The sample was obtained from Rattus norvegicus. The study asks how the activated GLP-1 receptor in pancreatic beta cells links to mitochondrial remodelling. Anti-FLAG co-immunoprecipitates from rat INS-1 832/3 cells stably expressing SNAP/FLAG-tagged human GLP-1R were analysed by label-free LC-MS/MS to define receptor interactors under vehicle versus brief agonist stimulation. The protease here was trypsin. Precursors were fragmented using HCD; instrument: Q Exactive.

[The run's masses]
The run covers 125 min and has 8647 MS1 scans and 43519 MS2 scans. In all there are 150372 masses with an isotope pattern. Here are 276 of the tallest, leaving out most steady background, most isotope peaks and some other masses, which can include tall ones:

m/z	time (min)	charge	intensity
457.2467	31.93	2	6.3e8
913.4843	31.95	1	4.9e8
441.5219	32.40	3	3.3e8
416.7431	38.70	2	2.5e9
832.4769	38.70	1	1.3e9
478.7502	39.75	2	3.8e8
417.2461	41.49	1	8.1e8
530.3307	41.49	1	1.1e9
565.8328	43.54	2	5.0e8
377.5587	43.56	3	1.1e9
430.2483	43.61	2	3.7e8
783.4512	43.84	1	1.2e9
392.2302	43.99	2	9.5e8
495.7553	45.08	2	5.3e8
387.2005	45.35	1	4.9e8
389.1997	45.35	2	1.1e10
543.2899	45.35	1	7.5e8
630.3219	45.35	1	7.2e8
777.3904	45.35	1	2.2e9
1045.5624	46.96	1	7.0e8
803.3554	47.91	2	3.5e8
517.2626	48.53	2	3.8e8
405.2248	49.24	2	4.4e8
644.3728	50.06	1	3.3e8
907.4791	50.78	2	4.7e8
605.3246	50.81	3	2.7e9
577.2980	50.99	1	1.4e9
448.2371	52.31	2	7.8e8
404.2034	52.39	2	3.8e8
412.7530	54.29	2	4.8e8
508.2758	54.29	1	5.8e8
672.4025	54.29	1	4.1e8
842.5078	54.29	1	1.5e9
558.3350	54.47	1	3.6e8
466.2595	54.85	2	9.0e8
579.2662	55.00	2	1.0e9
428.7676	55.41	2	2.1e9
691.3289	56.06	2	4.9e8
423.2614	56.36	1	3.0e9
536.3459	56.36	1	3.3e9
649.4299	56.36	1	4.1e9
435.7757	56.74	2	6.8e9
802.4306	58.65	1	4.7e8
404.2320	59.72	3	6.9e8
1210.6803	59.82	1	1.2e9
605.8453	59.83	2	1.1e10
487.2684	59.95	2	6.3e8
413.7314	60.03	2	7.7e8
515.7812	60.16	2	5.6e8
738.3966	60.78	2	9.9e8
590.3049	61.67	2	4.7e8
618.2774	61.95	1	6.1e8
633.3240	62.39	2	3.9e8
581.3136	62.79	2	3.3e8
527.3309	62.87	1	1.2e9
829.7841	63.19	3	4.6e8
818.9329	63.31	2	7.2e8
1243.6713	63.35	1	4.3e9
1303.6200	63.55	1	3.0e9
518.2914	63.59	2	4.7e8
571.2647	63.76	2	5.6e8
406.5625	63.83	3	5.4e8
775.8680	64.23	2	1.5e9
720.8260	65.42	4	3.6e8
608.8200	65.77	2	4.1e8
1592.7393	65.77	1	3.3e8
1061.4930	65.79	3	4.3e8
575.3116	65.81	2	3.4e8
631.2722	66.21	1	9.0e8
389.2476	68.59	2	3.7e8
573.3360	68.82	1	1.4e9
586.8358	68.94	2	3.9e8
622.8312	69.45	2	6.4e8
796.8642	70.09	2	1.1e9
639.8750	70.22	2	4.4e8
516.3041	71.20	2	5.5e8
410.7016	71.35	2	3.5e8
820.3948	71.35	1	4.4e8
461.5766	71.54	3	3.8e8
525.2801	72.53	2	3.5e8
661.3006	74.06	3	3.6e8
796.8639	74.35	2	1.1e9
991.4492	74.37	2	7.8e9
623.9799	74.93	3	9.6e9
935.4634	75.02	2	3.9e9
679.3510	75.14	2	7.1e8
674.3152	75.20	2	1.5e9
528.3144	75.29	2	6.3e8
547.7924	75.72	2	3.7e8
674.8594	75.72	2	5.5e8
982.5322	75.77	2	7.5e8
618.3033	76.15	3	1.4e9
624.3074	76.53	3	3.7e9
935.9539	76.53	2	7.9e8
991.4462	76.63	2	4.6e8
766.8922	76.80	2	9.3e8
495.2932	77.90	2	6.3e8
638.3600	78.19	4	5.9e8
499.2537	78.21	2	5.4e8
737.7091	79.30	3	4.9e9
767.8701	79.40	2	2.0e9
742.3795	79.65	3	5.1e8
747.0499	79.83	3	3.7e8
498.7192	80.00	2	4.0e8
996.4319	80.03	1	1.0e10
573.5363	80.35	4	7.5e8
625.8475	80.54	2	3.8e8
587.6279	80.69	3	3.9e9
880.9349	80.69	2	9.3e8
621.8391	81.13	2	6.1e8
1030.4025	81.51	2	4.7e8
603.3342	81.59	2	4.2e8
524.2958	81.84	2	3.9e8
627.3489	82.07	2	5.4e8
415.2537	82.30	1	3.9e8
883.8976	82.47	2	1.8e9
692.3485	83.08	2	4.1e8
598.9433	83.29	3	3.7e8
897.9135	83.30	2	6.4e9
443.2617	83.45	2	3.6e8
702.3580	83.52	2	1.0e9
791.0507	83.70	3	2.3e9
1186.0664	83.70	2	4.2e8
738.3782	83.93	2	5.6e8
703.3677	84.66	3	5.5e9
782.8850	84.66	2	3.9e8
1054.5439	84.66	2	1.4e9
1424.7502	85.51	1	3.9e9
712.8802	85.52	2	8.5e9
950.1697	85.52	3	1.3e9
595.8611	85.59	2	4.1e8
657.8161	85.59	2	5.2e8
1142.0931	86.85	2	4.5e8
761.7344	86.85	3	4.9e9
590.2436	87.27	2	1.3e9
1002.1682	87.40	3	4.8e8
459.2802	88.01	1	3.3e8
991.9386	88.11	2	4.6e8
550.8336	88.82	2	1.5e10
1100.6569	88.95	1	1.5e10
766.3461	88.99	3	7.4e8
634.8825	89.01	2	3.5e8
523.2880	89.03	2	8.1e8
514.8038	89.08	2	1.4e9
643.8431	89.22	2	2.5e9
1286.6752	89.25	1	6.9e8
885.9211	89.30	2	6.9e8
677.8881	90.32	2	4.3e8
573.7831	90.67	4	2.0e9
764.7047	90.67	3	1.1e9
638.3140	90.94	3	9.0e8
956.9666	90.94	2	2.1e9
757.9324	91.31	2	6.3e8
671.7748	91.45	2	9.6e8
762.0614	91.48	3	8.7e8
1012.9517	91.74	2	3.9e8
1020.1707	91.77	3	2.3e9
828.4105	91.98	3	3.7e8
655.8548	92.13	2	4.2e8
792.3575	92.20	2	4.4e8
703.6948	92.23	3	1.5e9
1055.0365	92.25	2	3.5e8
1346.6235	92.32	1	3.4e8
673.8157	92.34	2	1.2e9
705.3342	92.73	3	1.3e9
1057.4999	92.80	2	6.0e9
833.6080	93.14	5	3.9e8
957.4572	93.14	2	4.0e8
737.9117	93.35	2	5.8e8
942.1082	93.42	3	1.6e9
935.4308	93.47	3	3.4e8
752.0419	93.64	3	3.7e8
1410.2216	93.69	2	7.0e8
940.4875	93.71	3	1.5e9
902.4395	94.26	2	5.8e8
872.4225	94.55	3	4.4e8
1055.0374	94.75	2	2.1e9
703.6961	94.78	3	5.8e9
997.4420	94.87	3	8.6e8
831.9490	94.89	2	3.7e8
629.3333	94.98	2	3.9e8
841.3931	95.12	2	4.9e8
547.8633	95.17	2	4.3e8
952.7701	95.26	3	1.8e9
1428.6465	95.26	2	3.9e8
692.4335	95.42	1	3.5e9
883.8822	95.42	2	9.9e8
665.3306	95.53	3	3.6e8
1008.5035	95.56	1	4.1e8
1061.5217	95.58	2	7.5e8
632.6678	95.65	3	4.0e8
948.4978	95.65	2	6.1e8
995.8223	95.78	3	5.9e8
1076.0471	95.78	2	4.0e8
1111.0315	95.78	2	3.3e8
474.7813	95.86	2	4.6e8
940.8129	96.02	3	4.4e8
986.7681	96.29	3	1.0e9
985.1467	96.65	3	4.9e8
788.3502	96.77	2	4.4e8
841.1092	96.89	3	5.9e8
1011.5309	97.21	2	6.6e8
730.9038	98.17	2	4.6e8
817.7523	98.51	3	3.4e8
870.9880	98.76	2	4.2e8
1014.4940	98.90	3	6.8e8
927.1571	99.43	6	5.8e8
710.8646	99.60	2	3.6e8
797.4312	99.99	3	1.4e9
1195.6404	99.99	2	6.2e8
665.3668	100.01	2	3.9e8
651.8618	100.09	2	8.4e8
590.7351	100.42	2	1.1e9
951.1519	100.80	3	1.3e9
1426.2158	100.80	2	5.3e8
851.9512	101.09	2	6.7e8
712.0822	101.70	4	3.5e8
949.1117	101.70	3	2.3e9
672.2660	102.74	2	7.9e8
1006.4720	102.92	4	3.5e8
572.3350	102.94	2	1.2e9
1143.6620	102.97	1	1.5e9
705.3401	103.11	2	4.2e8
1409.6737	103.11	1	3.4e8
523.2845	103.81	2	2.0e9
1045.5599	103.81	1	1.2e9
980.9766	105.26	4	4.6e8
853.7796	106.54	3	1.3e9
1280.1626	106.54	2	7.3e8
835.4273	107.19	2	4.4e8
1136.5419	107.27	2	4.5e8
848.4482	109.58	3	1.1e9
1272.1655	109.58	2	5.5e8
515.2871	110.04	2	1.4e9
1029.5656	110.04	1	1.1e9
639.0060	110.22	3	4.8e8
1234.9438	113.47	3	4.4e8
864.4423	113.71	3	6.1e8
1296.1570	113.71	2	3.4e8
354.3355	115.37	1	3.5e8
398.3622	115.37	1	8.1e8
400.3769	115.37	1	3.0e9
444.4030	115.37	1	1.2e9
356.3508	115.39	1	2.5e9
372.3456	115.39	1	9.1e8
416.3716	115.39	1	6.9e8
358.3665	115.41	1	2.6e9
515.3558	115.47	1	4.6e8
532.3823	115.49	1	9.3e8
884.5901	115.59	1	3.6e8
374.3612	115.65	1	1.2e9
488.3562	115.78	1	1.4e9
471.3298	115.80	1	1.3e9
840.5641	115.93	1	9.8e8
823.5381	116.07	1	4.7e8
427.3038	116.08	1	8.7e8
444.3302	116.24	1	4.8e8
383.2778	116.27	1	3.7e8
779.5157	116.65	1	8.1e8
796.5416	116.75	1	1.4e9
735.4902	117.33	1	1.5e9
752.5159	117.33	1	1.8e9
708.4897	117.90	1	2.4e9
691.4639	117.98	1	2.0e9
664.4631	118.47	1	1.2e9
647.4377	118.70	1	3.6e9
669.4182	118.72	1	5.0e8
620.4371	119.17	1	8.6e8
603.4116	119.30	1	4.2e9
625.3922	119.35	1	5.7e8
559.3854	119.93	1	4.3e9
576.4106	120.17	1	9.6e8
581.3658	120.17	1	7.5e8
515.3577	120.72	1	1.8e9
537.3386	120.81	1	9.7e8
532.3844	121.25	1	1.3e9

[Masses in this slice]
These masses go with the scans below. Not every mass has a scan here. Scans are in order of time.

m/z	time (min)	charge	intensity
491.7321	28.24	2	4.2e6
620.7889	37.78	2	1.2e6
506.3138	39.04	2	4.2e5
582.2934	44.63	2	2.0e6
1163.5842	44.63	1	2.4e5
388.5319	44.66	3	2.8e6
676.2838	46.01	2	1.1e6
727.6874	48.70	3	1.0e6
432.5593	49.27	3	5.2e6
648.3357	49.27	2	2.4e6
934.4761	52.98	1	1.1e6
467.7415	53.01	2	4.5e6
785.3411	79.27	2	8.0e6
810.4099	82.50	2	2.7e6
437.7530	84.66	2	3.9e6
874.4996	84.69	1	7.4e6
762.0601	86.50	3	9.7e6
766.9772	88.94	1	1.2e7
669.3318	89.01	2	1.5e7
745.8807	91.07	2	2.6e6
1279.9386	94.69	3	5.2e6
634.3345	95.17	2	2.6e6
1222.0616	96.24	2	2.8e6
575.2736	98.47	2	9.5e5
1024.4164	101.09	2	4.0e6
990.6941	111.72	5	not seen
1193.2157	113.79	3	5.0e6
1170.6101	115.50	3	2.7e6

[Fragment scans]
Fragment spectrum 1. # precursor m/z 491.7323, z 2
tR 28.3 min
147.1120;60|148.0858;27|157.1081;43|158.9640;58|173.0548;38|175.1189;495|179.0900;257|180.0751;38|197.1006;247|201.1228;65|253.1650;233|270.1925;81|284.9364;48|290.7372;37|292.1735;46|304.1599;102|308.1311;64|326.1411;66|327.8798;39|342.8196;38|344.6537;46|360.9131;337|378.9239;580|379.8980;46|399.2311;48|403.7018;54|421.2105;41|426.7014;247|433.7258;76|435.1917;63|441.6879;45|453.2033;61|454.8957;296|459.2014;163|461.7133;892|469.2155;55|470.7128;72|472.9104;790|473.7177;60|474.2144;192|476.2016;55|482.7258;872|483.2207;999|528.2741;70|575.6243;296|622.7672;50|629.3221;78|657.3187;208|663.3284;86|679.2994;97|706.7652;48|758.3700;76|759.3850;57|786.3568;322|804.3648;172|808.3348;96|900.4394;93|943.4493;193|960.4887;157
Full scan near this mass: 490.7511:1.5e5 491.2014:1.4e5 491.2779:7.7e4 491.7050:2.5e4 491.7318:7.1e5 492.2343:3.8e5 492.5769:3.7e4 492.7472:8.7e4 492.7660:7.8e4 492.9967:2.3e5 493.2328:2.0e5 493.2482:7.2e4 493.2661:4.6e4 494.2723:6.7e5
Assignments: y1 +R at 175.1189, y2 +E[Cation:Na] at 326.1411, y6 2+ at 435.1917, b2 +LR at 270.1925, b3 +E at 399.2311, b4 +E at 528.2741, b5 +E at 657.3187, b6 +E[Cation:Na] at 808.3348, y1-H2O at 157.1081, y2-H2O at 308.1311, b2-NH3 at 253.1650, a5 at 629.3221, p-H2O 2+ at 482.7258, p-NH3 2+ at 483.2207
What it could be: {"LREEEER + a sodium ion in place of a proton (+21.982 Da) (site open)": 0.90}

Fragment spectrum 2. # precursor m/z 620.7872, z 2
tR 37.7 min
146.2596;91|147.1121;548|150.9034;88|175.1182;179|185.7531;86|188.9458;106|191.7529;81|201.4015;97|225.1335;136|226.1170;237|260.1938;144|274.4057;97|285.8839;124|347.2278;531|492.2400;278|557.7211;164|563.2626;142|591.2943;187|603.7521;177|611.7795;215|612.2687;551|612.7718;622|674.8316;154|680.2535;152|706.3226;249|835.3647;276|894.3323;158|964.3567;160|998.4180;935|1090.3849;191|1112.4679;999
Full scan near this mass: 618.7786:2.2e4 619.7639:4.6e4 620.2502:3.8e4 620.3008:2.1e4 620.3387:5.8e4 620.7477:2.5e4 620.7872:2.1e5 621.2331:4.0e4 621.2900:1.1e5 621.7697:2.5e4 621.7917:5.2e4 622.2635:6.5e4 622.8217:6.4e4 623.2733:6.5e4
Assignments: y1 +K at 147.1121, y2 +L at 260.1938, y3 +S at 347.2278, y5 +ED at 591.2943, y6 +D at 706.3226, y7 +E at 835.3647, y8 +Y at 998.4180, y9 +N at 1112.4679, b7 at 894.3323, b2-H2O at 225.1335, b2-NH3 at 226.1170, b8-NH3 at 964.3567, p-H2O 2+ at 611.7795, p-NH3 2+ at 612.2687, p-NH3 2+ isotope at 612.7718
What it could be: {"KNYEDEDSLK": 0.99}

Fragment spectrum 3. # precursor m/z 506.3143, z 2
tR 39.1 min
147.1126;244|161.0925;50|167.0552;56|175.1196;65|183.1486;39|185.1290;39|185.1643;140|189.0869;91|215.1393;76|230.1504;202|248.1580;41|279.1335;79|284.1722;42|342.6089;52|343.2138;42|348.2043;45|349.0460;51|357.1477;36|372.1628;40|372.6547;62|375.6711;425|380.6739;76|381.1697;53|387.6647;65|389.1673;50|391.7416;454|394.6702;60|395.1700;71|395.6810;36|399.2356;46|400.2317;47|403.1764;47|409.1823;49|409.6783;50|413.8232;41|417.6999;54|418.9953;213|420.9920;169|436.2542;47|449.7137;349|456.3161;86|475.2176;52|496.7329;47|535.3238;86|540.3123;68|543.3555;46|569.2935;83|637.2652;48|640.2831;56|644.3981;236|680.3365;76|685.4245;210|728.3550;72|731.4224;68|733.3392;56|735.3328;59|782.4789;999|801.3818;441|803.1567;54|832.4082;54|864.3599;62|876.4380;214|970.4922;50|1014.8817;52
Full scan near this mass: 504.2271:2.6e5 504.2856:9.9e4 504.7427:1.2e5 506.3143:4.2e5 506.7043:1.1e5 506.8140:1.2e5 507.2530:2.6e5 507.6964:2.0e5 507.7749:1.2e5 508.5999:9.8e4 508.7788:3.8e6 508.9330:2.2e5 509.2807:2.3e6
Assignments: y1 +K at 147.1126, y2 +T at 248.1580, y6 at 685.4245, y6 2+ at 343.2138, y7 +P at 782.4789, y7 2+ at 391.7416, b2 +TK at 230.1504, int. PPLQ at 436.2542, int. PPLQV at 535.3238
What it could be: {"TKPPLQVTK": 0.30}

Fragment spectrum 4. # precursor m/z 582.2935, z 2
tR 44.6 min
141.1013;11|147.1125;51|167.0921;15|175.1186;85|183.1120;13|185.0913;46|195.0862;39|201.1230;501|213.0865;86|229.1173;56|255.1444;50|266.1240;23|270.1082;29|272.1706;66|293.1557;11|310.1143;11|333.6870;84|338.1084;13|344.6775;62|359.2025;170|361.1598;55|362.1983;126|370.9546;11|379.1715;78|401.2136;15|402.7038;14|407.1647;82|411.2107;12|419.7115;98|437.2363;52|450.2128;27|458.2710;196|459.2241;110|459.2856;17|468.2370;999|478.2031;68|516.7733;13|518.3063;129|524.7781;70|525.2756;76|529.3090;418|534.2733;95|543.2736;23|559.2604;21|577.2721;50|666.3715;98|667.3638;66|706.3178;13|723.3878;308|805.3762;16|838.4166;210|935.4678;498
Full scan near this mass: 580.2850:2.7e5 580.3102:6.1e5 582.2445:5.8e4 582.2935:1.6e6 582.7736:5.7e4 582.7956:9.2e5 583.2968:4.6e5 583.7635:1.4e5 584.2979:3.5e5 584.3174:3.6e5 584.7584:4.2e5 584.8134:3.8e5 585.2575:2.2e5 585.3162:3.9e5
Assignments: y1 +R at 175.1186, y2 +P at 272.1706, y3 +S at 359.2025, y4 +V at 458.2710, y5 +A at 529.3090, y6 +H at 666.3715, y6 2+ at 333.6870, y7 +G at 723.3878, y7 2+ at 362.1983, y8 +D at 838.4166, y8 2+ at 419.7115, y9 +P at 935.4678, y9 2+ at 468.2370, y10 2+ +L at 524.7781, b2 +DL at 229.1173, b7 at 706.3178, b8 +V at 805.3762, y2-NH3 at 255.1444, a2 at 201.1230, int. GH-CO at 167.0921, int. SP at 185.0913, int. GH at 195.0862, int. PD at 213.0865, int. GHA at 266.1240, int. PDG at 270.1082, int. DGH at 310.1143, int. PDGH at 407.1647, int. PDGHA at 478.2031, int. PDGHAV at 577.2721, y10 2+ isotope at 525.2756
What it could be: {"DLPDGHAVSPR": 0.99}

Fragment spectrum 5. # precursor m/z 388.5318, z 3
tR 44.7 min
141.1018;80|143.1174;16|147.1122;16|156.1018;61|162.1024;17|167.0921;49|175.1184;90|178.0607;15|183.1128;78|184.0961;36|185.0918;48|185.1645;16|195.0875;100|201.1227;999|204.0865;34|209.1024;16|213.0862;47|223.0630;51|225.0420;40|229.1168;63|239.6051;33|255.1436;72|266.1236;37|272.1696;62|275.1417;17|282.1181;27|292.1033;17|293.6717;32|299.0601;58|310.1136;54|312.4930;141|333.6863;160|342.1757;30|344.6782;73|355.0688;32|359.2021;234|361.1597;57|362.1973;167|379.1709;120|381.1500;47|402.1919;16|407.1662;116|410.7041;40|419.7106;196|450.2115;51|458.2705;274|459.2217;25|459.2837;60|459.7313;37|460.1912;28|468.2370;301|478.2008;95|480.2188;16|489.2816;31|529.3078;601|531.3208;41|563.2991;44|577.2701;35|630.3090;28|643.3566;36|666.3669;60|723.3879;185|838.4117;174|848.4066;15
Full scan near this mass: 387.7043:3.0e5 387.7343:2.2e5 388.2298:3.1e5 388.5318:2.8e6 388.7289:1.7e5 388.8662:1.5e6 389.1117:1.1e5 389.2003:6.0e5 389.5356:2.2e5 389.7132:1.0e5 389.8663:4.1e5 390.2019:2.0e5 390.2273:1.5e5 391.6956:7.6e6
The same neutral mass as scan 4, in a different charge state and at about the same time. Recurring here: that scan's y5, y6, y6 2+, y7, y7 2+, y8, y8 2+ and y9 2+.
Assignments: y1 +R at 175.1184, y2 +P at 272.1696, y3 +S at 359.2021, y4 +V at 458.2705, y5 +A at 529.3078, y6 +H at 666.3669, y6 2+ at 333.6863, y7 +G at 723.3879, y7 2+ at 362.1973, y8 +D at 838.4117, y8 2+ at 419.7106, y9 2+ +P at 468.2370, y9 3+ at 312.4930, b2 +DL at 229.1168, y2-NH3 at 255.1436, y3-NH3 at 342.1757, y8-H2O 2+ at 410.7041, a2 at 201.1227, int. GH-CO at 167.0921, int. SP at 185.0918, int. GH at 195.0875, int. HA at 209.1024, int. PD at 213.0862, int. GHA at 266.1236, int. DGH at 310.1136, int. DGHA at 381.1500, int. PDGH at 407.1662, int. PDGHA at 478.2008, int. PDGHAV at 577.2701
What it could be: {"DLPDGHAVSPR": 0.99}

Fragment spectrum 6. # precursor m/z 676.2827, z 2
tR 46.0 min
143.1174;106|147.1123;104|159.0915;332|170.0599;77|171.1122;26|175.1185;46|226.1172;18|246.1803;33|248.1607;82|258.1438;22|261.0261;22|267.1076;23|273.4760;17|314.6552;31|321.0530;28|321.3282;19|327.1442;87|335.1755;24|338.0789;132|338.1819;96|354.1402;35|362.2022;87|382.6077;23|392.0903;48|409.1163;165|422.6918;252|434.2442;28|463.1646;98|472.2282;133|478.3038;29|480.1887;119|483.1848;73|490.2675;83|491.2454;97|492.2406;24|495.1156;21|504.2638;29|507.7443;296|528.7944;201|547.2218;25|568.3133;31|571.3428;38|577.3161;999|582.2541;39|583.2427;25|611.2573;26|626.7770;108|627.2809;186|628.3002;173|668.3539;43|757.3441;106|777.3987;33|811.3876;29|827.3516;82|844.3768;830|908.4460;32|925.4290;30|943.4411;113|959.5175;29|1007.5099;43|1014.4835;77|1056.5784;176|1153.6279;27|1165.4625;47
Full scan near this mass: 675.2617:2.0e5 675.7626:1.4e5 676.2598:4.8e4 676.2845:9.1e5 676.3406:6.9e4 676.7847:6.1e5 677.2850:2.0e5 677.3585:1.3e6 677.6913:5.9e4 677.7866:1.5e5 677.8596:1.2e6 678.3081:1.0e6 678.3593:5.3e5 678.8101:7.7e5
Assignments: y1 +K at 147.1123, y2 +T at 248.1607, y3 +N at 362.2022, y4 +E at 491.2454, y5 +H at 628.3002, y5 2+ at 314.6552, y6 +E at 757.3441, y7 +S at 844.3768, y7 2+ at 422.6918, y8 +V at 943.4411, y8 2+ at 472.2282, y9 +A at 1014.4835, y9 2+ at 507.7443, y10 2+ +C[Trioxidation] at 583.2427, b2 +WC[Trioxidation] at 338.0789, b3 +A at 409.1163, y7-NH3 at 827.3516, y8-H2O at 925.4290, int. AV-CO at 143.1174, int. AV at 171.1122, int. AVS at 258.1438, int. EH at 267.1076, int. SEH at 354.1402, int. SEHE at 483.1848, Imm-W at 159.0915
What it could be: {"WC[Trioxidation]AVSEHENTK": 0.90}

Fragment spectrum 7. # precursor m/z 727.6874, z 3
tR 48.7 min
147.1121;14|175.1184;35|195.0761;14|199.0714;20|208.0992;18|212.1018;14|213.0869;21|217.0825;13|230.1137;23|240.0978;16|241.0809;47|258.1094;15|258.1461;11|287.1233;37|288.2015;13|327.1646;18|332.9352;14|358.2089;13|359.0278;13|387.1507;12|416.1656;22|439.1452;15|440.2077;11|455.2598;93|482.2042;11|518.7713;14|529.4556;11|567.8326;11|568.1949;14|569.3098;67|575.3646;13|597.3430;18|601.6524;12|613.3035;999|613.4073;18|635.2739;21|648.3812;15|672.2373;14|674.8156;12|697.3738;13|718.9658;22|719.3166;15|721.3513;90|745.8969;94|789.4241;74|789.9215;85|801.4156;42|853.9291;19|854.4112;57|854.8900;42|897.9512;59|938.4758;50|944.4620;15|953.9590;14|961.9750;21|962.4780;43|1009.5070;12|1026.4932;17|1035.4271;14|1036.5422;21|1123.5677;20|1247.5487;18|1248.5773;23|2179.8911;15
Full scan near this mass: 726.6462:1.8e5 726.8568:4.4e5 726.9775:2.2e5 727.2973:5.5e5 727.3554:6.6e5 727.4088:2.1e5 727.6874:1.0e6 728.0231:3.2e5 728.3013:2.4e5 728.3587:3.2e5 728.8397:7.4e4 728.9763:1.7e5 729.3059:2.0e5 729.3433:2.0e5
Assignments: y1 +K at 147.1121, y3 +PN at 358.2089, y4 +P at 455.2598, y5 +N at 569.3098, y12 2+ at 697.3738, y13 2+ +P at 745.8969, y14 2+ +S at 789.4241, y15 2+ +E at 853.9291, y17 2+ +ES at 961.9750, y18 2+ +E at 1026.4932, b2 +QE at 258.1094, b3 +E at 387.1507, b2-H2O at 240.0978, b2-NH3 at 241.0809, b6-H2O at 672.2373, b15-NH3 2+ at 854.8900, a2 at 230.1137, p-H2O 3+ at 721.3513, y14 2+ isotope at 789.9215, y17 2+ isotope at 962.4780
What it could be: {"QEESESPVERPLTENPPNK at M+1": 0.99}

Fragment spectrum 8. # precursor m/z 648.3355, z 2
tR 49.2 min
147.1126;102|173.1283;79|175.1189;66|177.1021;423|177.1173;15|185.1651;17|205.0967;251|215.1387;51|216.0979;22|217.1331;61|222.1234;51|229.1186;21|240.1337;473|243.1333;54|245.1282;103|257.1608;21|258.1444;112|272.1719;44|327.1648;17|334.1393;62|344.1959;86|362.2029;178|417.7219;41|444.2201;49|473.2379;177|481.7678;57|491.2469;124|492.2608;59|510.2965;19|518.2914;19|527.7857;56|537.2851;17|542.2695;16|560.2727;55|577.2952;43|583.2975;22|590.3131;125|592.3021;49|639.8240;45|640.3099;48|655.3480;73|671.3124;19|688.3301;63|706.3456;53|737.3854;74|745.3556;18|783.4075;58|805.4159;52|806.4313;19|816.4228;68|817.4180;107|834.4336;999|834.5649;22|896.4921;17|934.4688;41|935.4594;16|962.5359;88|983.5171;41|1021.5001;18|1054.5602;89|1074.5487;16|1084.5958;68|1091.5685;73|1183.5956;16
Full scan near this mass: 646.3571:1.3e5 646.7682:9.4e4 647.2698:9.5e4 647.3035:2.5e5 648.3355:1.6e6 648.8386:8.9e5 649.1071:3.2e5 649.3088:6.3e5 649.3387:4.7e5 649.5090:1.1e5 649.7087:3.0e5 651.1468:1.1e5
Assignments: y1 +K at 147.1126, y3 +SQ at 362.2029, y4 +E at 491.2469, y5 +V at 590.3131, y6 +F at 737.3854, y7 +P at 834.4336, y7 2+ at 417.7219, y8 +K at 962.5359, y8 2+ at 481.7678, y9 +E at 1091.5685, b2 +GF at 205.0967, b3 +E at 334.1393, b6 +KPF at 706.3456, b7 +V at 805.4159, b8 +E at 934.4688, b9 +S at 1021.5001, y2-H2O at 257.1608, y2-NH3 at 258.1444, y3-H2O at 344.1959, y4-H2O at 473.2379, y7-H2O at 816.4228, y7-NH3 at 817.4180, y9-NH3 at 1074.5487, y9-H2O 2+ at 537.2851, b4-H2O at 444.2201, b5-NH3 at 542.2695, a2 at 177.1021, p-NH3 2+ at 639.8240, int. SQ at 216.0979, int. PF-CO at 217.1331, int. VE at 229.1186, int. PF at 245.1282, int. PFVES at 560.2727, int. PFVESQ at 688.3301
What it could be: {"GFEKPFVESQK": 0.99}

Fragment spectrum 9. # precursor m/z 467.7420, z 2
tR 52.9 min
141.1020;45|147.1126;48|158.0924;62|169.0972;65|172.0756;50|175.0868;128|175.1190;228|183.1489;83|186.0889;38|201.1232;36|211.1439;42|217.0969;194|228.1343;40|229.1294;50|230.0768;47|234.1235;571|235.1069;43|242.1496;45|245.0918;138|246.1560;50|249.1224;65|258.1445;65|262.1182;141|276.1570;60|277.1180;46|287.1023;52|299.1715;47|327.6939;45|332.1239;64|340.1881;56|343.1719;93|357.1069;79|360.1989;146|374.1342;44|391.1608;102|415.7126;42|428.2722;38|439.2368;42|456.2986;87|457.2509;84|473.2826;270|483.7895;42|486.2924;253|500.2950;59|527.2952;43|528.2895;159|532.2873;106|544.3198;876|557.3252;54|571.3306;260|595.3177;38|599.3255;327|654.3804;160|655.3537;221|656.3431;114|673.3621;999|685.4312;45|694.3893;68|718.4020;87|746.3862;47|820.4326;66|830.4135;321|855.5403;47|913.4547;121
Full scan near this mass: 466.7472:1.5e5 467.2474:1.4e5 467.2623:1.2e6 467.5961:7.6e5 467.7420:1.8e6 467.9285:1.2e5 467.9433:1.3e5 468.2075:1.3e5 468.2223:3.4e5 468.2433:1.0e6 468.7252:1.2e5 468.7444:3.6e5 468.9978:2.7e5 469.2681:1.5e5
Assignments: y1 +R at 175.1190, y2 +A at 246.1560, y3 +N at 360.1989, y4 +L at 473.2826, y5 +A at 544.3198, y6 +E at 673.3621, y7 +F at 820.4326, b2 +NF at 262.1182, b3 +E at 391.1608, y1-NH3 at 158.0924, y2-NH3 at 229.1294, y3-NH3 at 343.1719, y5-NH3 at 527.2952, y6-H2O at 655.3537, b2-NH3 at 245.0918, b3-NH3 at 374.1342, a2 at 234.1235, int. NA at 186.0889, int. LN at 228.1343, int. FE-CO at 249.1224, int. FE at 277.1180, int. ALN at 299.1715
What it could be: {"NFEALNAR": 0.99}

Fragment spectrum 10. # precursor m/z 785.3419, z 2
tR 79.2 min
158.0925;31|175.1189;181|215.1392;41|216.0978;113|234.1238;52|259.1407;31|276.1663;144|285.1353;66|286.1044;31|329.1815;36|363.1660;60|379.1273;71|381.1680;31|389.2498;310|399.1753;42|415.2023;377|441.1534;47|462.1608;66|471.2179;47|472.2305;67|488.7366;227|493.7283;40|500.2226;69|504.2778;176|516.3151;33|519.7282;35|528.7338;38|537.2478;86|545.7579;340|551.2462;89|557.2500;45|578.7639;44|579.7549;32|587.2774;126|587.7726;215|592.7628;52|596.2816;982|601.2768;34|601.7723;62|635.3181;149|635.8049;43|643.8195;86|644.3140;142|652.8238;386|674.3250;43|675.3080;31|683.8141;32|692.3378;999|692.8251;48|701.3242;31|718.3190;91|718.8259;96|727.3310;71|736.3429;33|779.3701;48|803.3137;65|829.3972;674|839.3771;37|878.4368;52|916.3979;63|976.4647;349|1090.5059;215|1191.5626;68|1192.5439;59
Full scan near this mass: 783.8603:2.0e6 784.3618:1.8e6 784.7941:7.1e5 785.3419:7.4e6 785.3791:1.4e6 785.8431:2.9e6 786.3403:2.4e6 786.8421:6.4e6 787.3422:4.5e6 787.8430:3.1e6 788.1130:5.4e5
Assignments: y1 +R at 175.1189, y2 +T at 276.1663, y3 +L at 389.2498, y4 +D at 504.2778, y5 +M at 635.3181, y6 +G at 692.3378, y7 +H at 829.3972, y7 2+ at 415.2023, y8 +F at 976.4647, y8 2+ at 488.7366, y9 +N at 1090.5059, y9 2+ at 545.7579, y10 +T at 1191.5626, y10 2+ at 596.2816, y11 2+ +L at 652.8238, b3 +NC[Trioxidation]L at 379.1273, y1-NH3 at 158.0925, y2-NH3 at 259.1407, y6-H2O at 674.3250, y6-NH3 at 675.3080, y9-NH3 2+ at 537.2478, y10-H2O 2+ at 587.2774, y10-NH3 2+ at 587.7726, y11-H2O 2+ at 643.8195, y11-NH3 2+ at 644.3140, b4-H2O at 462.1608, int. LT at 215.1392, int. TN at 216.0978, int. FH at 285.1353, int. LTN at 329.1815, int. TNF at 363.1660, int. NFH at 399.1753, int. HGMD at 441.1534, int. TNFH at 500.2226
What it could be: {"NC[Trioxidation]LTNFHGMDLTR": 0.90}

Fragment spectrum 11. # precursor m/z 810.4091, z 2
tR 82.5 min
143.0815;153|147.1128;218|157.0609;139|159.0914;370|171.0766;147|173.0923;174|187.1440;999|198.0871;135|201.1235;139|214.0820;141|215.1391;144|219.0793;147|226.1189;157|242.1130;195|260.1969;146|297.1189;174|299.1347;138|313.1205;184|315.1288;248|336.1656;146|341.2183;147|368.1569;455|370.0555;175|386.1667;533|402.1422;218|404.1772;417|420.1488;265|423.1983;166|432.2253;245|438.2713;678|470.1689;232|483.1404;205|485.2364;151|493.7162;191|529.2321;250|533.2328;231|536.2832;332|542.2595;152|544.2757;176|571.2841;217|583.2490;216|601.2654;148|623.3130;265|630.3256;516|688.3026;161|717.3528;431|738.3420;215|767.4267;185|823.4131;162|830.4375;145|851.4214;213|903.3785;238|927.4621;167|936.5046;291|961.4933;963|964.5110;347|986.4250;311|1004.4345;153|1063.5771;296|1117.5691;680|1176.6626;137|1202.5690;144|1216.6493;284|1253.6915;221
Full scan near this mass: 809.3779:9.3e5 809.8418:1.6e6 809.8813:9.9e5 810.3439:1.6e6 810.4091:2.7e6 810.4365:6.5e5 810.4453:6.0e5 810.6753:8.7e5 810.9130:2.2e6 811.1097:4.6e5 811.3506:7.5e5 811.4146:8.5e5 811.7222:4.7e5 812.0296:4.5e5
Assignments: y3 +HIY at 432.2253, y5 +PT at 630.3256, y6 +S at 717.3528, y7 +I at 830.4375, y8 +M at 961.4933, y10 +GV at 1117.5691, y11 +V at 1216.6493, b5 at 404.1772, b3-H2O at 214.0820, b4-H2O at 315.1288, b5-H2O at 386.1667, b6-H2O at 485.2364, b7-H2O at 542.2595, int. PTH at 336.1656, int. SPTH at 423.1983
What it could be: {"SGSTAVGVMISPTHIY": 0.90}

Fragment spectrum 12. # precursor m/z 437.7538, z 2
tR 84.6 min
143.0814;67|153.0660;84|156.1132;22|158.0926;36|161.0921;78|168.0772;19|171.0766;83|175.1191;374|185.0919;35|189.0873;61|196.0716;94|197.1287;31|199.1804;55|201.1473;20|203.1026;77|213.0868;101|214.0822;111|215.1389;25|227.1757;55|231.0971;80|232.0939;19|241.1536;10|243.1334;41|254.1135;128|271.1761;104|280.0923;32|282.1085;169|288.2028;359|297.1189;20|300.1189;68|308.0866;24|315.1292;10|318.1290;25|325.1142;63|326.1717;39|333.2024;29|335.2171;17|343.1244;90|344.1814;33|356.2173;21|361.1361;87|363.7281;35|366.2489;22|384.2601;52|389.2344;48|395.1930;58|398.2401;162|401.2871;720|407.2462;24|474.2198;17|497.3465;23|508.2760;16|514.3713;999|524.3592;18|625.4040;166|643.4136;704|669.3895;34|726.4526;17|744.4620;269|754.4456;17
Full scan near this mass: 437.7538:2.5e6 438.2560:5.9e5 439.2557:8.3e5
Assignments: y1 +R at 175.1191, y2 +L at 288.2028, y3 +L at 401.2871, y4 +L at 514.3713, b4 at 361.1361, b5 +L at 474.2198, y1-NH3 at 158.0926, y2-NH3 at 271.1761, y3-NH3 at 384.2601, y4-NH3 at 497.3465, b4-H2O at 343.1244, int. LL-CO at 199.1804, int. LL at 227.1757
What it could be: {"ADSSLLLR": 0.95}

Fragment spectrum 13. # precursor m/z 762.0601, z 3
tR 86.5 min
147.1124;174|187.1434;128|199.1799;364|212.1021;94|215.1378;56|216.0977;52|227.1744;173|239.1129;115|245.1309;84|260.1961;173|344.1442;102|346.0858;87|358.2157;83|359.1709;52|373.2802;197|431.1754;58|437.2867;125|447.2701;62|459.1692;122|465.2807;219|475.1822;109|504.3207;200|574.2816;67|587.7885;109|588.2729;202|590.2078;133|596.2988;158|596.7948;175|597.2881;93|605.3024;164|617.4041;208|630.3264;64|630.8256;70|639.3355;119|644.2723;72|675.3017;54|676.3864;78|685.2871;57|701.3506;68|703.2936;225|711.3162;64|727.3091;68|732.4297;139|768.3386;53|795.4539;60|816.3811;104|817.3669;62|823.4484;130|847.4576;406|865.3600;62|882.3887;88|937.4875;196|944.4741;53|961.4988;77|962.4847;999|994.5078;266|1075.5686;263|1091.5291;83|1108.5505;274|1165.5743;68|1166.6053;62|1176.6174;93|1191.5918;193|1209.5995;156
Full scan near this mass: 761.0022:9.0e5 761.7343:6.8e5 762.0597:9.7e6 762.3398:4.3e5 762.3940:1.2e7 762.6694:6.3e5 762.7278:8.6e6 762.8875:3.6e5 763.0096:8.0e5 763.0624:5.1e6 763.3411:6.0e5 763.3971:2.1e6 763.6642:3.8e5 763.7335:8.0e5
Assignments: -
What it could be: unassigned

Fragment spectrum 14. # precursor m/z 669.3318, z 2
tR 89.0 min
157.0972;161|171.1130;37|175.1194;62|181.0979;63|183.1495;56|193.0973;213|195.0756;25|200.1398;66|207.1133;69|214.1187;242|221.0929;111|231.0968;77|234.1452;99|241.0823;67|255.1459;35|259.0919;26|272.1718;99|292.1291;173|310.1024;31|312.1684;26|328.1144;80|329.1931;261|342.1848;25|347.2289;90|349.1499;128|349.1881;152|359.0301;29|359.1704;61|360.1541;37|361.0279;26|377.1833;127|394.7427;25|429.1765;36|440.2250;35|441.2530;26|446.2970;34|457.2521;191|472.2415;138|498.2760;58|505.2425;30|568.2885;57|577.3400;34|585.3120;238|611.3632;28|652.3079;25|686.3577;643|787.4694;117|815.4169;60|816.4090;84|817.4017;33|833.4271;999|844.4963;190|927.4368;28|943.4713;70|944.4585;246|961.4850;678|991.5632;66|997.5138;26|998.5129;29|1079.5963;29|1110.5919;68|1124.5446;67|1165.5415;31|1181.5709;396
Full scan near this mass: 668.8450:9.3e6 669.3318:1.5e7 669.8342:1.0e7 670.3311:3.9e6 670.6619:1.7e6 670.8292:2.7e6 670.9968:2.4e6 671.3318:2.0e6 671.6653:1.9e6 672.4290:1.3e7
Assignments: y1 +R at 175.1194, y2 +P at 272.1718, y3 +G at 329.1931, y4 +Q at 457.2521, y5 +Q at 585.3120, y6 +T at 686.3577, y7 +F at 833.4271, y8 +Q at 961.4850, y9 +Y at 1124.5446, y10 +G at 1181.5709, b1 +[Carbamyl]-L at 157.0972, b2 +G at 214.1187, b3 +Y at 377.1833, b4 +Q at 505.2425, b5 +F at 652.3079, y2-NH3 at 255.1459, y3-NH3 at 312.1684, y4-NH3 at 440.2250, y5-NH3 at 568.2885, y7-H2O at 815.4169, y8-H2O at 943.4713, y8-NH3 at 944.4585, y8-H2O 2+ at 472.2415, b3-H2O at 359.1704, a3 at 349.1881, int. GY-CO at 193.0973, int. GY at 221.0929, int. YQ at 292.1291, int. GYQ at 349.1499
What it could be: {"[Carbamyl]-LGYQFTQQGPR": 0.85}

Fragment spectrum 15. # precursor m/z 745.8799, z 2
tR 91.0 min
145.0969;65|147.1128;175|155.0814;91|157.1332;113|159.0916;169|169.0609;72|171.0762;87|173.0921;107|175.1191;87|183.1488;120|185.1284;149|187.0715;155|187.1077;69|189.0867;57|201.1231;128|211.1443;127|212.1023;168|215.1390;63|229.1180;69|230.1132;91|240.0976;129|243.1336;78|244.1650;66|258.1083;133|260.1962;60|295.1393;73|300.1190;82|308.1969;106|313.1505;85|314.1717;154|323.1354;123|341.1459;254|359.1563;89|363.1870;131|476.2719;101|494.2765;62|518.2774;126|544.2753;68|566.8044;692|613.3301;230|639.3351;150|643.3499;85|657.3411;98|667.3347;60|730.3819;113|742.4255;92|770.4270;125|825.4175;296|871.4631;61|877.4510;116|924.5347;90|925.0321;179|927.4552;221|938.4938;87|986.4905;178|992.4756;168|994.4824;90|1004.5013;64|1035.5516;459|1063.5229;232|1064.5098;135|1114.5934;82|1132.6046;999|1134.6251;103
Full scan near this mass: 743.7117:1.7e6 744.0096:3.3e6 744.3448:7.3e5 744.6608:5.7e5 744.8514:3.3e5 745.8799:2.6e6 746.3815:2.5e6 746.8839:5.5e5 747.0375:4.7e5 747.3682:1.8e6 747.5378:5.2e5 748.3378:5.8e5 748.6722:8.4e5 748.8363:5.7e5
Assignments: y1 +K at 147.1128, y3 +TD at 363.1870, y4 +L at 476.2719, y5 +Y at 639.3351, y6 +W at 825.4175, y7 +I at 938.4938, y8 +P at 1035.5516, y8 2+ at 518.2774, y9 +P at 1132.6046, y9 2+ at 566.8044, b2 +EG at 187.0715, b3 +A at 258.1083, b4 +T at 359.1563, y9-H2O at 1114.5934, b2-H2O at 169.0609, b3-H2O at 240.0976, b4-H2O at 341.1459, a3 at 230.1132, int. AT-CO at 145.0969, int. AT-H2O at 155.0814, int. AT at 173.0921, int. PI-CO at 183.1488, int. PI at 211.1443, int. LT at 215.1390, int. PPI at 308.1969, int. PPIW at 494.2765, int. PPIWY at 657.3411, int. PPIWYL at 770.4270, Imm-W at 159.0916
What it could be: {"EGATPPIWYLTDK": 0.99}

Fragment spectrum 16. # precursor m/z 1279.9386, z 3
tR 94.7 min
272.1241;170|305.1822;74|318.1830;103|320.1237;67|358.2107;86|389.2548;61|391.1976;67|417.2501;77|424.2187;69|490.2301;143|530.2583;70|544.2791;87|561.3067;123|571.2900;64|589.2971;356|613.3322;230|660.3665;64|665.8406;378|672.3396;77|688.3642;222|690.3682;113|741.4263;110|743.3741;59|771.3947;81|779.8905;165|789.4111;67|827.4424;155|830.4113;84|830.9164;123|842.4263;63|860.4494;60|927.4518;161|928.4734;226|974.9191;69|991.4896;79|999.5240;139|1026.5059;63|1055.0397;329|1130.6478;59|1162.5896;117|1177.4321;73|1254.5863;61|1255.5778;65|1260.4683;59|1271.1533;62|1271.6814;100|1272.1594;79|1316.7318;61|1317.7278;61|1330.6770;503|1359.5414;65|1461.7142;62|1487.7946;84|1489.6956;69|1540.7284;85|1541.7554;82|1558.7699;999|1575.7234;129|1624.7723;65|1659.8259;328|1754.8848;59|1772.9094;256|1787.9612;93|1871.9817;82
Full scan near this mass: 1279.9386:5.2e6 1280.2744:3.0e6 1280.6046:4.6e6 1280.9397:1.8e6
Assignments: y3 +GTK at 305.1822, y7 at 690.3682, y8 +H at 827.4424, y9 +T at 928.4734, y10 +A at 999.5240, y11 +Y at 1162.5896, y13 +PA at 1330.6770, y13 2+ at 665.8406, y14 +M at 1461.7142, y15 +P at 1558.7699, y15 2+ at 779.8905, y16 +T at 1659.8259, y16 2+ at 830.4113, y17 +L at 1772.9094, y18 +V at 1871.9817, b3 +VGD at 272.1241, b6 +FGL at 589.2971, b7 +V at 688.3642, b8 +T at 789.4111, b9 +A at 860.4494, b10 +M at 991.4896, y15-NH3 at 1541.7554, y17-H2O at 1754.8848, b6-H2O at 571.2900, b8-H2O at 771.3947, b9-H2O at 842.4263, a6 at 561.3067, int. FGL at 318.1830, int. GDF at 320.1237, int. FGLV at 417.2501, y16 2+ isotope at 830.9164
What it could be: {"VGDFGLVTAMDQDEEEQTVLTPMPAYATHTGQVGTK at M+1": 0.85, "VGDFGLVTAMDQ[Deamidated]DEEEQTVLTPMPAYATHTGQVGTK": 0.05, "VGDFGLVTAMDQDEEEQ[Deamidated]TVLTPMPAYATHTGQVGTK": 0.05}

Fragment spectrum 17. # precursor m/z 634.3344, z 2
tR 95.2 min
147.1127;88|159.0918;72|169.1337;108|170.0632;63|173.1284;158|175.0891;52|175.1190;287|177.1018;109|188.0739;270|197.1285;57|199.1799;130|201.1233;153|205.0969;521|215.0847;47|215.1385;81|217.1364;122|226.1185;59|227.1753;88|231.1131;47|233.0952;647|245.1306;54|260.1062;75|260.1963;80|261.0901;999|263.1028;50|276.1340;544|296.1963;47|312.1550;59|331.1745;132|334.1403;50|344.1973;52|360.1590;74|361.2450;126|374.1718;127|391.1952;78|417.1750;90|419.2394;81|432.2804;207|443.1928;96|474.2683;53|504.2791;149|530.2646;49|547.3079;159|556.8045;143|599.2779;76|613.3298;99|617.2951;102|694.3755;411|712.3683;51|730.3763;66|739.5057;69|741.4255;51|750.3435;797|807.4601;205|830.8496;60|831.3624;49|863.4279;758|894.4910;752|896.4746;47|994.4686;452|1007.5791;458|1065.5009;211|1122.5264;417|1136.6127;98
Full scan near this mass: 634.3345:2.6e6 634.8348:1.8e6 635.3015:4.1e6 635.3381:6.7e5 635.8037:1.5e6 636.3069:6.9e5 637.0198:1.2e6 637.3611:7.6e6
Assignments: y1 +K at 147.1127, y2 +L at 260.1963, y3 +T at 361.2450, y4 +A at 432.2804, y5 +D at 547.3079, y6 +F at 694.3755, y7 +I at 807.4601, y8 +S at 894.4910, y9 +I at 1007.5791, y10 +E at 1136.6127, b2 +ME at 261.0901, b3 +I at 374.1718, b4-H2O at 443.1928, a2 at 233.0952, int. FDA at 334.1403
What it could be: {"MEISIFDATLK": 0.99}
Looks chimeric with: FGAMLDMLTDR (2+, m/z 635.30): y1 at 175.1190, b2 at 205.0969, b3 at 276.1340, y3 at 391.1952, y4 at 504.2791, y6 at 750.3435, y7 at 863.4279, y8 at 994.4686, y9 at 1065.5009, y10 at 1122.5264

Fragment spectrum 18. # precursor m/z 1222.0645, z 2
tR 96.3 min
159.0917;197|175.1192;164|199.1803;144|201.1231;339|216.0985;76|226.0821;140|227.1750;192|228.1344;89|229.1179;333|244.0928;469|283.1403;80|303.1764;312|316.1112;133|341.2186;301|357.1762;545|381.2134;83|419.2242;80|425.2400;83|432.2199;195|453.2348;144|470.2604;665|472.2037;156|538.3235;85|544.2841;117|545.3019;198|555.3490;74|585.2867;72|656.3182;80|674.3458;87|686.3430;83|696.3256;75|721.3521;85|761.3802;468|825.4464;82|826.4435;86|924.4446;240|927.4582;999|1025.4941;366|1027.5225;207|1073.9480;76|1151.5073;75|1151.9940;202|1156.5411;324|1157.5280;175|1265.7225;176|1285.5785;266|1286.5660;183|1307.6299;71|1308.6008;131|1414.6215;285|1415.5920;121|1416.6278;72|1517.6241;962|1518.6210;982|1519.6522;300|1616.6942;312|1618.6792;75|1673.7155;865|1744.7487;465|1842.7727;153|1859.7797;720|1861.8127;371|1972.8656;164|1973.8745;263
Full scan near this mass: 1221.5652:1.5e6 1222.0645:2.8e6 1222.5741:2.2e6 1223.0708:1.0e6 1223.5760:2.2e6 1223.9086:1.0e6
Assignments: y1 +R at 175.1192, y2 +Q at 303.1764, y3 +E at 432.2199, y4 +I at 545.3019, y5 +E at 674.3458, y6 +S at 761.3802, y7 +Y at 924.4446, y8 +T at 1025.4941, y9 +M at 1156.5411, y10 +E at 1285.5785, y11 +E at 1414.6215, y12 +C at 1517.6241, y13 +V at 1616.6942, y14 +G at 1673.7155, y15 +A at 1744.7487, y16 +D at 1859.7797, y17 +I at 1972.8656, b2 +IL at 227.1750, b3 +N at 341.2186, b4 +E at 470.2604, y16-NH3 at 1842.7727, b4-NH3 at 453.2348, a2 at 199.1803, int. ID-CO at 201.1231, int. NE-CO at 216.0985, int. NE-H2O at 226.0821, int. LN at 228.1344, int. ID at 229.1179, int. NE at 244.0928, int. LNE at 357.1762, int. NEID at 472.2037, y12 isotope at 1518.6210, y17 isotope at 1973.8745
What it could be: {"ILNEIDAGVCEEMTYSEIEQR at M+1": 0.99}

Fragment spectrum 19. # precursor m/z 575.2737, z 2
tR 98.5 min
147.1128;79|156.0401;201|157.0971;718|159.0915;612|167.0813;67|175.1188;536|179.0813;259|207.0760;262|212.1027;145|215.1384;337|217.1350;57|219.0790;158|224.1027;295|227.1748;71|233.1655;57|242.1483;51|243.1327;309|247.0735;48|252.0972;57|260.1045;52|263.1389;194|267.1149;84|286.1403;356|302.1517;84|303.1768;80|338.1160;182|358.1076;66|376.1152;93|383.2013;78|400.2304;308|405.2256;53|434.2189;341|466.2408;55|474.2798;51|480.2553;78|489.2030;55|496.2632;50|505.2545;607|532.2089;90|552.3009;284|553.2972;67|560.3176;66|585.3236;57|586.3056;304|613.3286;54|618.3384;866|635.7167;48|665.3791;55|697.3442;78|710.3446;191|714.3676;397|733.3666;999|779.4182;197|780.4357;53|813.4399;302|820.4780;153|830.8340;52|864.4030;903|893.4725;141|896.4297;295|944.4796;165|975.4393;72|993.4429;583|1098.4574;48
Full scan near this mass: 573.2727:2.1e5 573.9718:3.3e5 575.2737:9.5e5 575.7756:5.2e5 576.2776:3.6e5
Assignments: y1 +R at 175.1188, y2 +Q at 303.1768, y3 +M at 434.2189, y4 +A at 505.2545, y5 +L at 618.3384, y6 +D at 733.3666, y7 +M at 864.4030, y8 +E at 993.4429, b1 +[Carbamyl]-L at 157.0971, b2 +E at 286.1403, b4 +MD at 532.2089, b8 at 975.4393, int. MD-CO at 219.0790, int. MD at 247.0735, int. MQ at 260.1045, int. EMD-H2O at 358.1076, int. EMD at 376.1152, int. EMDL at 489.2030
What it could be: {"[Carbamyl]-LEMDLAMQR": 0.90}

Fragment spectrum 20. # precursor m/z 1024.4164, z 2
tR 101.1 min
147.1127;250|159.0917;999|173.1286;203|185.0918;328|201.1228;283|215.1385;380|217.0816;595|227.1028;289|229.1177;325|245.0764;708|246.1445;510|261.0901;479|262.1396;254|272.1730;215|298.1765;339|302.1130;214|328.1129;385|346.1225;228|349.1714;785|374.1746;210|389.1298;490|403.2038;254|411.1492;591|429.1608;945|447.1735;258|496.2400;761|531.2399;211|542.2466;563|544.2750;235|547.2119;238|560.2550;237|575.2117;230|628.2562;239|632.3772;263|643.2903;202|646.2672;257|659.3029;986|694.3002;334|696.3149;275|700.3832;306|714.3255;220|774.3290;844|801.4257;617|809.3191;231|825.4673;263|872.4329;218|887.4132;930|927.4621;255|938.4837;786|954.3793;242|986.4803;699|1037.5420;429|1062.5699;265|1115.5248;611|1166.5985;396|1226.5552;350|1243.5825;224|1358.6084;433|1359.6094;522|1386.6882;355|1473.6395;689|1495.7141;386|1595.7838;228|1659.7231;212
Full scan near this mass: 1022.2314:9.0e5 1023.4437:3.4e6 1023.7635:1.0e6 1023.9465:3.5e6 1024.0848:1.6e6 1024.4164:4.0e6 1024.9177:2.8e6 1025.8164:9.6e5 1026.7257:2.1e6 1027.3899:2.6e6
Assignments: y1 +K at 147.1127, y2 +D at 262.1396, y3 +S at 349.1714, y4 +F at 496.2400, y5 +Y at 659.3029, y6 +D at 774.3290, y7 +L at 887.4132, y8 +V at 986.4803, y9 +E at 1115.5248, y10 +Q at 1243.5825, y11 +D at 1358.6084, y12 +D at 1473.6395, y13 +W at 1659.7231, b2 +TD at 217.0816, b4 +GD at 389.1298, b5 +W at 575.2117, y10-NH3 at 1226.5552, a5 at 547.2119, Imm-W at 159.0917, y11 isotope at 1359.6094
What it could be: {"TDGDWDDQEVLDYFSDK": 0.90}

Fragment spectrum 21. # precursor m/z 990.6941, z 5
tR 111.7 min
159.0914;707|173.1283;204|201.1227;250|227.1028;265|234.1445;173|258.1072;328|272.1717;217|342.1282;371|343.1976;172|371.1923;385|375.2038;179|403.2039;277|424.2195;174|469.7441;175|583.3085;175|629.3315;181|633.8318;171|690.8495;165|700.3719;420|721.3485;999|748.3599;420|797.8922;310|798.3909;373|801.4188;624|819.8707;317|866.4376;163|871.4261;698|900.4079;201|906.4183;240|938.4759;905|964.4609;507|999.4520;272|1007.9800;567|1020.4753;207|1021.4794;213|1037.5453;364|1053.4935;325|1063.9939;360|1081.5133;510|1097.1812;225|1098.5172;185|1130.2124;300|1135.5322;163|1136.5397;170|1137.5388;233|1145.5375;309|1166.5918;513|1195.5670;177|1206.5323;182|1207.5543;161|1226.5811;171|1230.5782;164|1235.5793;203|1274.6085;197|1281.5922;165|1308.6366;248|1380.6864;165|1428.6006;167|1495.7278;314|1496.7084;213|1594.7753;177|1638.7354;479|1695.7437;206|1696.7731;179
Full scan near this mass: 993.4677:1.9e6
Assignments: -
What it could be: not identified

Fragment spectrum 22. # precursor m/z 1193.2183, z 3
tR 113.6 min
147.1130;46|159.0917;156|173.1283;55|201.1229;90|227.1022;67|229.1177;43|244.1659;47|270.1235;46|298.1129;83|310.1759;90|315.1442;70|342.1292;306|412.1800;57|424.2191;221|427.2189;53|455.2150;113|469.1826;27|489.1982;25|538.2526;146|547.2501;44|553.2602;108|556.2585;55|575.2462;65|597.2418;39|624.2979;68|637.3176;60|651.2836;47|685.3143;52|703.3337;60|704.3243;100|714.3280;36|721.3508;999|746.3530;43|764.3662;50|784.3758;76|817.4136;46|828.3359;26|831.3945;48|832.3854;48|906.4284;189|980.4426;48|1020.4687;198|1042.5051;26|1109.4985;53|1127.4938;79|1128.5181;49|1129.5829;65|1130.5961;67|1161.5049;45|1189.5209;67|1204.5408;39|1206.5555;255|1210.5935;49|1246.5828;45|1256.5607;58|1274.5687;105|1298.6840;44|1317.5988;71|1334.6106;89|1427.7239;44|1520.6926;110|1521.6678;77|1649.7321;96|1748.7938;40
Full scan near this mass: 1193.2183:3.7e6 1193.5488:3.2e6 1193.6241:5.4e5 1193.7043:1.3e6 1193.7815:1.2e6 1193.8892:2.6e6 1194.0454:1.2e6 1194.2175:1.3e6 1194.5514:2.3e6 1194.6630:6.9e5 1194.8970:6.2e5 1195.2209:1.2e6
Assignments: y1 +K at 147.1130, y2 +Y at 310.1759, y3 +N at 424.2191, y4 +E at 553.2602, y5 +A at 624.2979, y6 +P at 721.3508, y8 +GQ at 906.4284, y9 +N at 1020.4687, y10 +W at 1206.5555, y11 +Q at 1334.6106, y12 +W at 1520.6926, y13 +E at 1649.7321, y14 +V at 1748.7938, b6 at 651.2836, b7 +I at 764.3662, b9 +TD at 980.4426, b11 +FF at 1274.5687, y6-H2O at 703.3337, y6-NH3 at 704.3243, y7-H2O at 831.3945, y7-NH3 at 832.3854, y10-NH3 at 1189.5209, b7-H2O at 746.3530, b10-H2O at 1109.4985, b11-H2O at 1256.5607, a11 at 1246.5828, int. SL-CO at 173.1283, int. SL at 201.1229, int. PE at 227.1022, int. DI at 229.1177, int. WQ at 315.1442, int. PED at 342.1292, int. PAEN at 412.1800, int. PEDI at 455.2150, int. FPED at 489.1982, int. PEDIT at 556.2585, int. PAENY at 575.2462, Imm-W at 159.0917
What it could be: {"VSLTCM[Oxidation]ITDFFPEDITVEWQWNGQPAENYK": 0.99}

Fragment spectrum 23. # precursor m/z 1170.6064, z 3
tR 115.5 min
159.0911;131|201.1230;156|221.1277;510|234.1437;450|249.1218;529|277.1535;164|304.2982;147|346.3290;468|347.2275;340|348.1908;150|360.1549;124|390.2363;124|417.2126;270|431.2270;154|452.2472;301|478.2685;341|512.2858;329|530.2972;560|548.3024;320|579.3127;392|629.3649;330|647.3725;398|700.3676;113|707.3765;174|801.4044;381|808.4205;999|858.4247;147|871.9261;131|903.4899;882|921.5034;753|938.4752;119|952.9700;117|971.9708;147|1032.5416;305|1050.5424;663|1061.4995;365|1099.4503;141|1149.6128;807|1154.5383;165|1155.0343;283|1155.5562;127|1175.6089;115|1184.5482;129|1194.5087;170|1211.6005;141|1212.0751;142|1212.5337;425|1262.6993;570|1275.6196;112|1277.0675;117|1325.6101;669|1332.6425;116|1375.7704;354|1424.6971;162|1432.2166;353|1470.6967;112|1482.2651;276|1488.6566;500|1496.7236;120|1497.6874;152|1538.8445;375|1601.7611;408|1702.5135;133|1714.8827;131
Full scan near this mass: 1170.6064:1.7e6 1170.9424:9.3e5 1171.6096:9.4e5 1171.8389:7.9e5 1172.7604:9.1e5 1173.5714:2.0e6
Assignments: y2 +SK at 234.1437, y3 +L at 347.2275, y4 +M at 478.2685, y5 +T at 579.3127, y6 +Q at 707.3765, y7 +T at 808.4205, y8 +L at 921.5034, y9 +E at 1050.5424, y10 +V at 1149.6128, y11 +L at 1262.6993, y12 +L at 1375.7704, y13 +Y at 1538.8445, y27 2+ at 1432.2166, b2 +TF at 249.1218, b3 +V at 348.1908, b5 +SL at 548.3024, b6 +V at 647.3725, b15 at 1470.6967, b16 +M at 1601.7611, y8-H2O at 903.4899, y8-H2O 2+ at 452.2472, y9-H2O at 1032.5416, b4-H2O at 417.2126, b5-H2O at 530.2972, b6-H2O at 629.3649, a2 at 221.1277, int. SL at 201.1230, int. IY at 277.1535, int. LIY at 390.2363
What it could be: {"TFVSLVPTSAHTGDGMGSLIYLLVELTQTMLSK": 0.90}

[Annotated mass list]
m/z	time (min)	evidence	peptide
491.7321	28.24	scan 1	LREEEER with a sodium ion in place of a proton (+21.982 Da) (unlocalised)
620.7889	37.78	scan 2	KNYEDEDSLK
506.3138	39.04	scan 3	TKPPLQVTK (only a guess)
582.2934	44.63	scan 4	DLPDGHAVSPR
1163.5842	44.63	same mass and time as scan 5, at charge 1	DLPDGHAVSPR
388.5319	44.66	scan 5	DLPDGHAVSPR
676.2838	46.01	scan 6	WC[Trioxidation]AVSEHENTK
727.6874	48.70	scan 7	QEESESPVERPLTENPPNK at M+1
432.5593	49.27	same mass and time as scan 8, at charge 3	GFEKPFVESQK
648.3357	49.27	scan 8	GFEKPFVESQK
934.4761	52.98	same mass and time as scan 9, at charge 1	NFEALNAR
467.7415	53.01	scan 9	NFEALNAR
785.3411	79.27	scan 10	NC[Trioxidation]LTNFHGMDLTR
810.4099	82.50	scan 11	SGSTAVGVMISPTHIY
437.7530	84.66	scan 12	ADSSLLLR
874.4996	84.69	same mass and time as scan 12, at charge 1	ADSSLLLR
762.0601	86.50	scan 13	unlabelled
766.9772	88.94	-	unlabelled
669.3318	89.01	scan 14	[Carbamyl]-LGYQFTQQGPR
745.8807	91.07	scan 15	EGATPPIWYLTDK
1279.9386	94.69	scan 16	VGDFGLVTAMDQDEEEQTVLTPMPAYATHTGQVGTK at M+1
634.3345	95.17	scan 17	MEISIFDATLK
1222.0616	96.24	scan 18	ILNEIDAGVCEEMTYSEIEQR at M+1
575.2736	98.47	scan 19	[Carbamyl]-LEMDLAMQR
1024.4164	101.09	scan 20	TDGDWDDQEVLDYFSDK
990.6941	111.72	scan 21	unlabelled
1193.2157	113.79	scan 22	VSLTCM[Oxidation]ITDFFPEDITVEWQWNGQPAENYK
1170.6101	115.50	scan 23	TFVSLVPTSAHTGDGMGSLIYLLVELTQTMLSK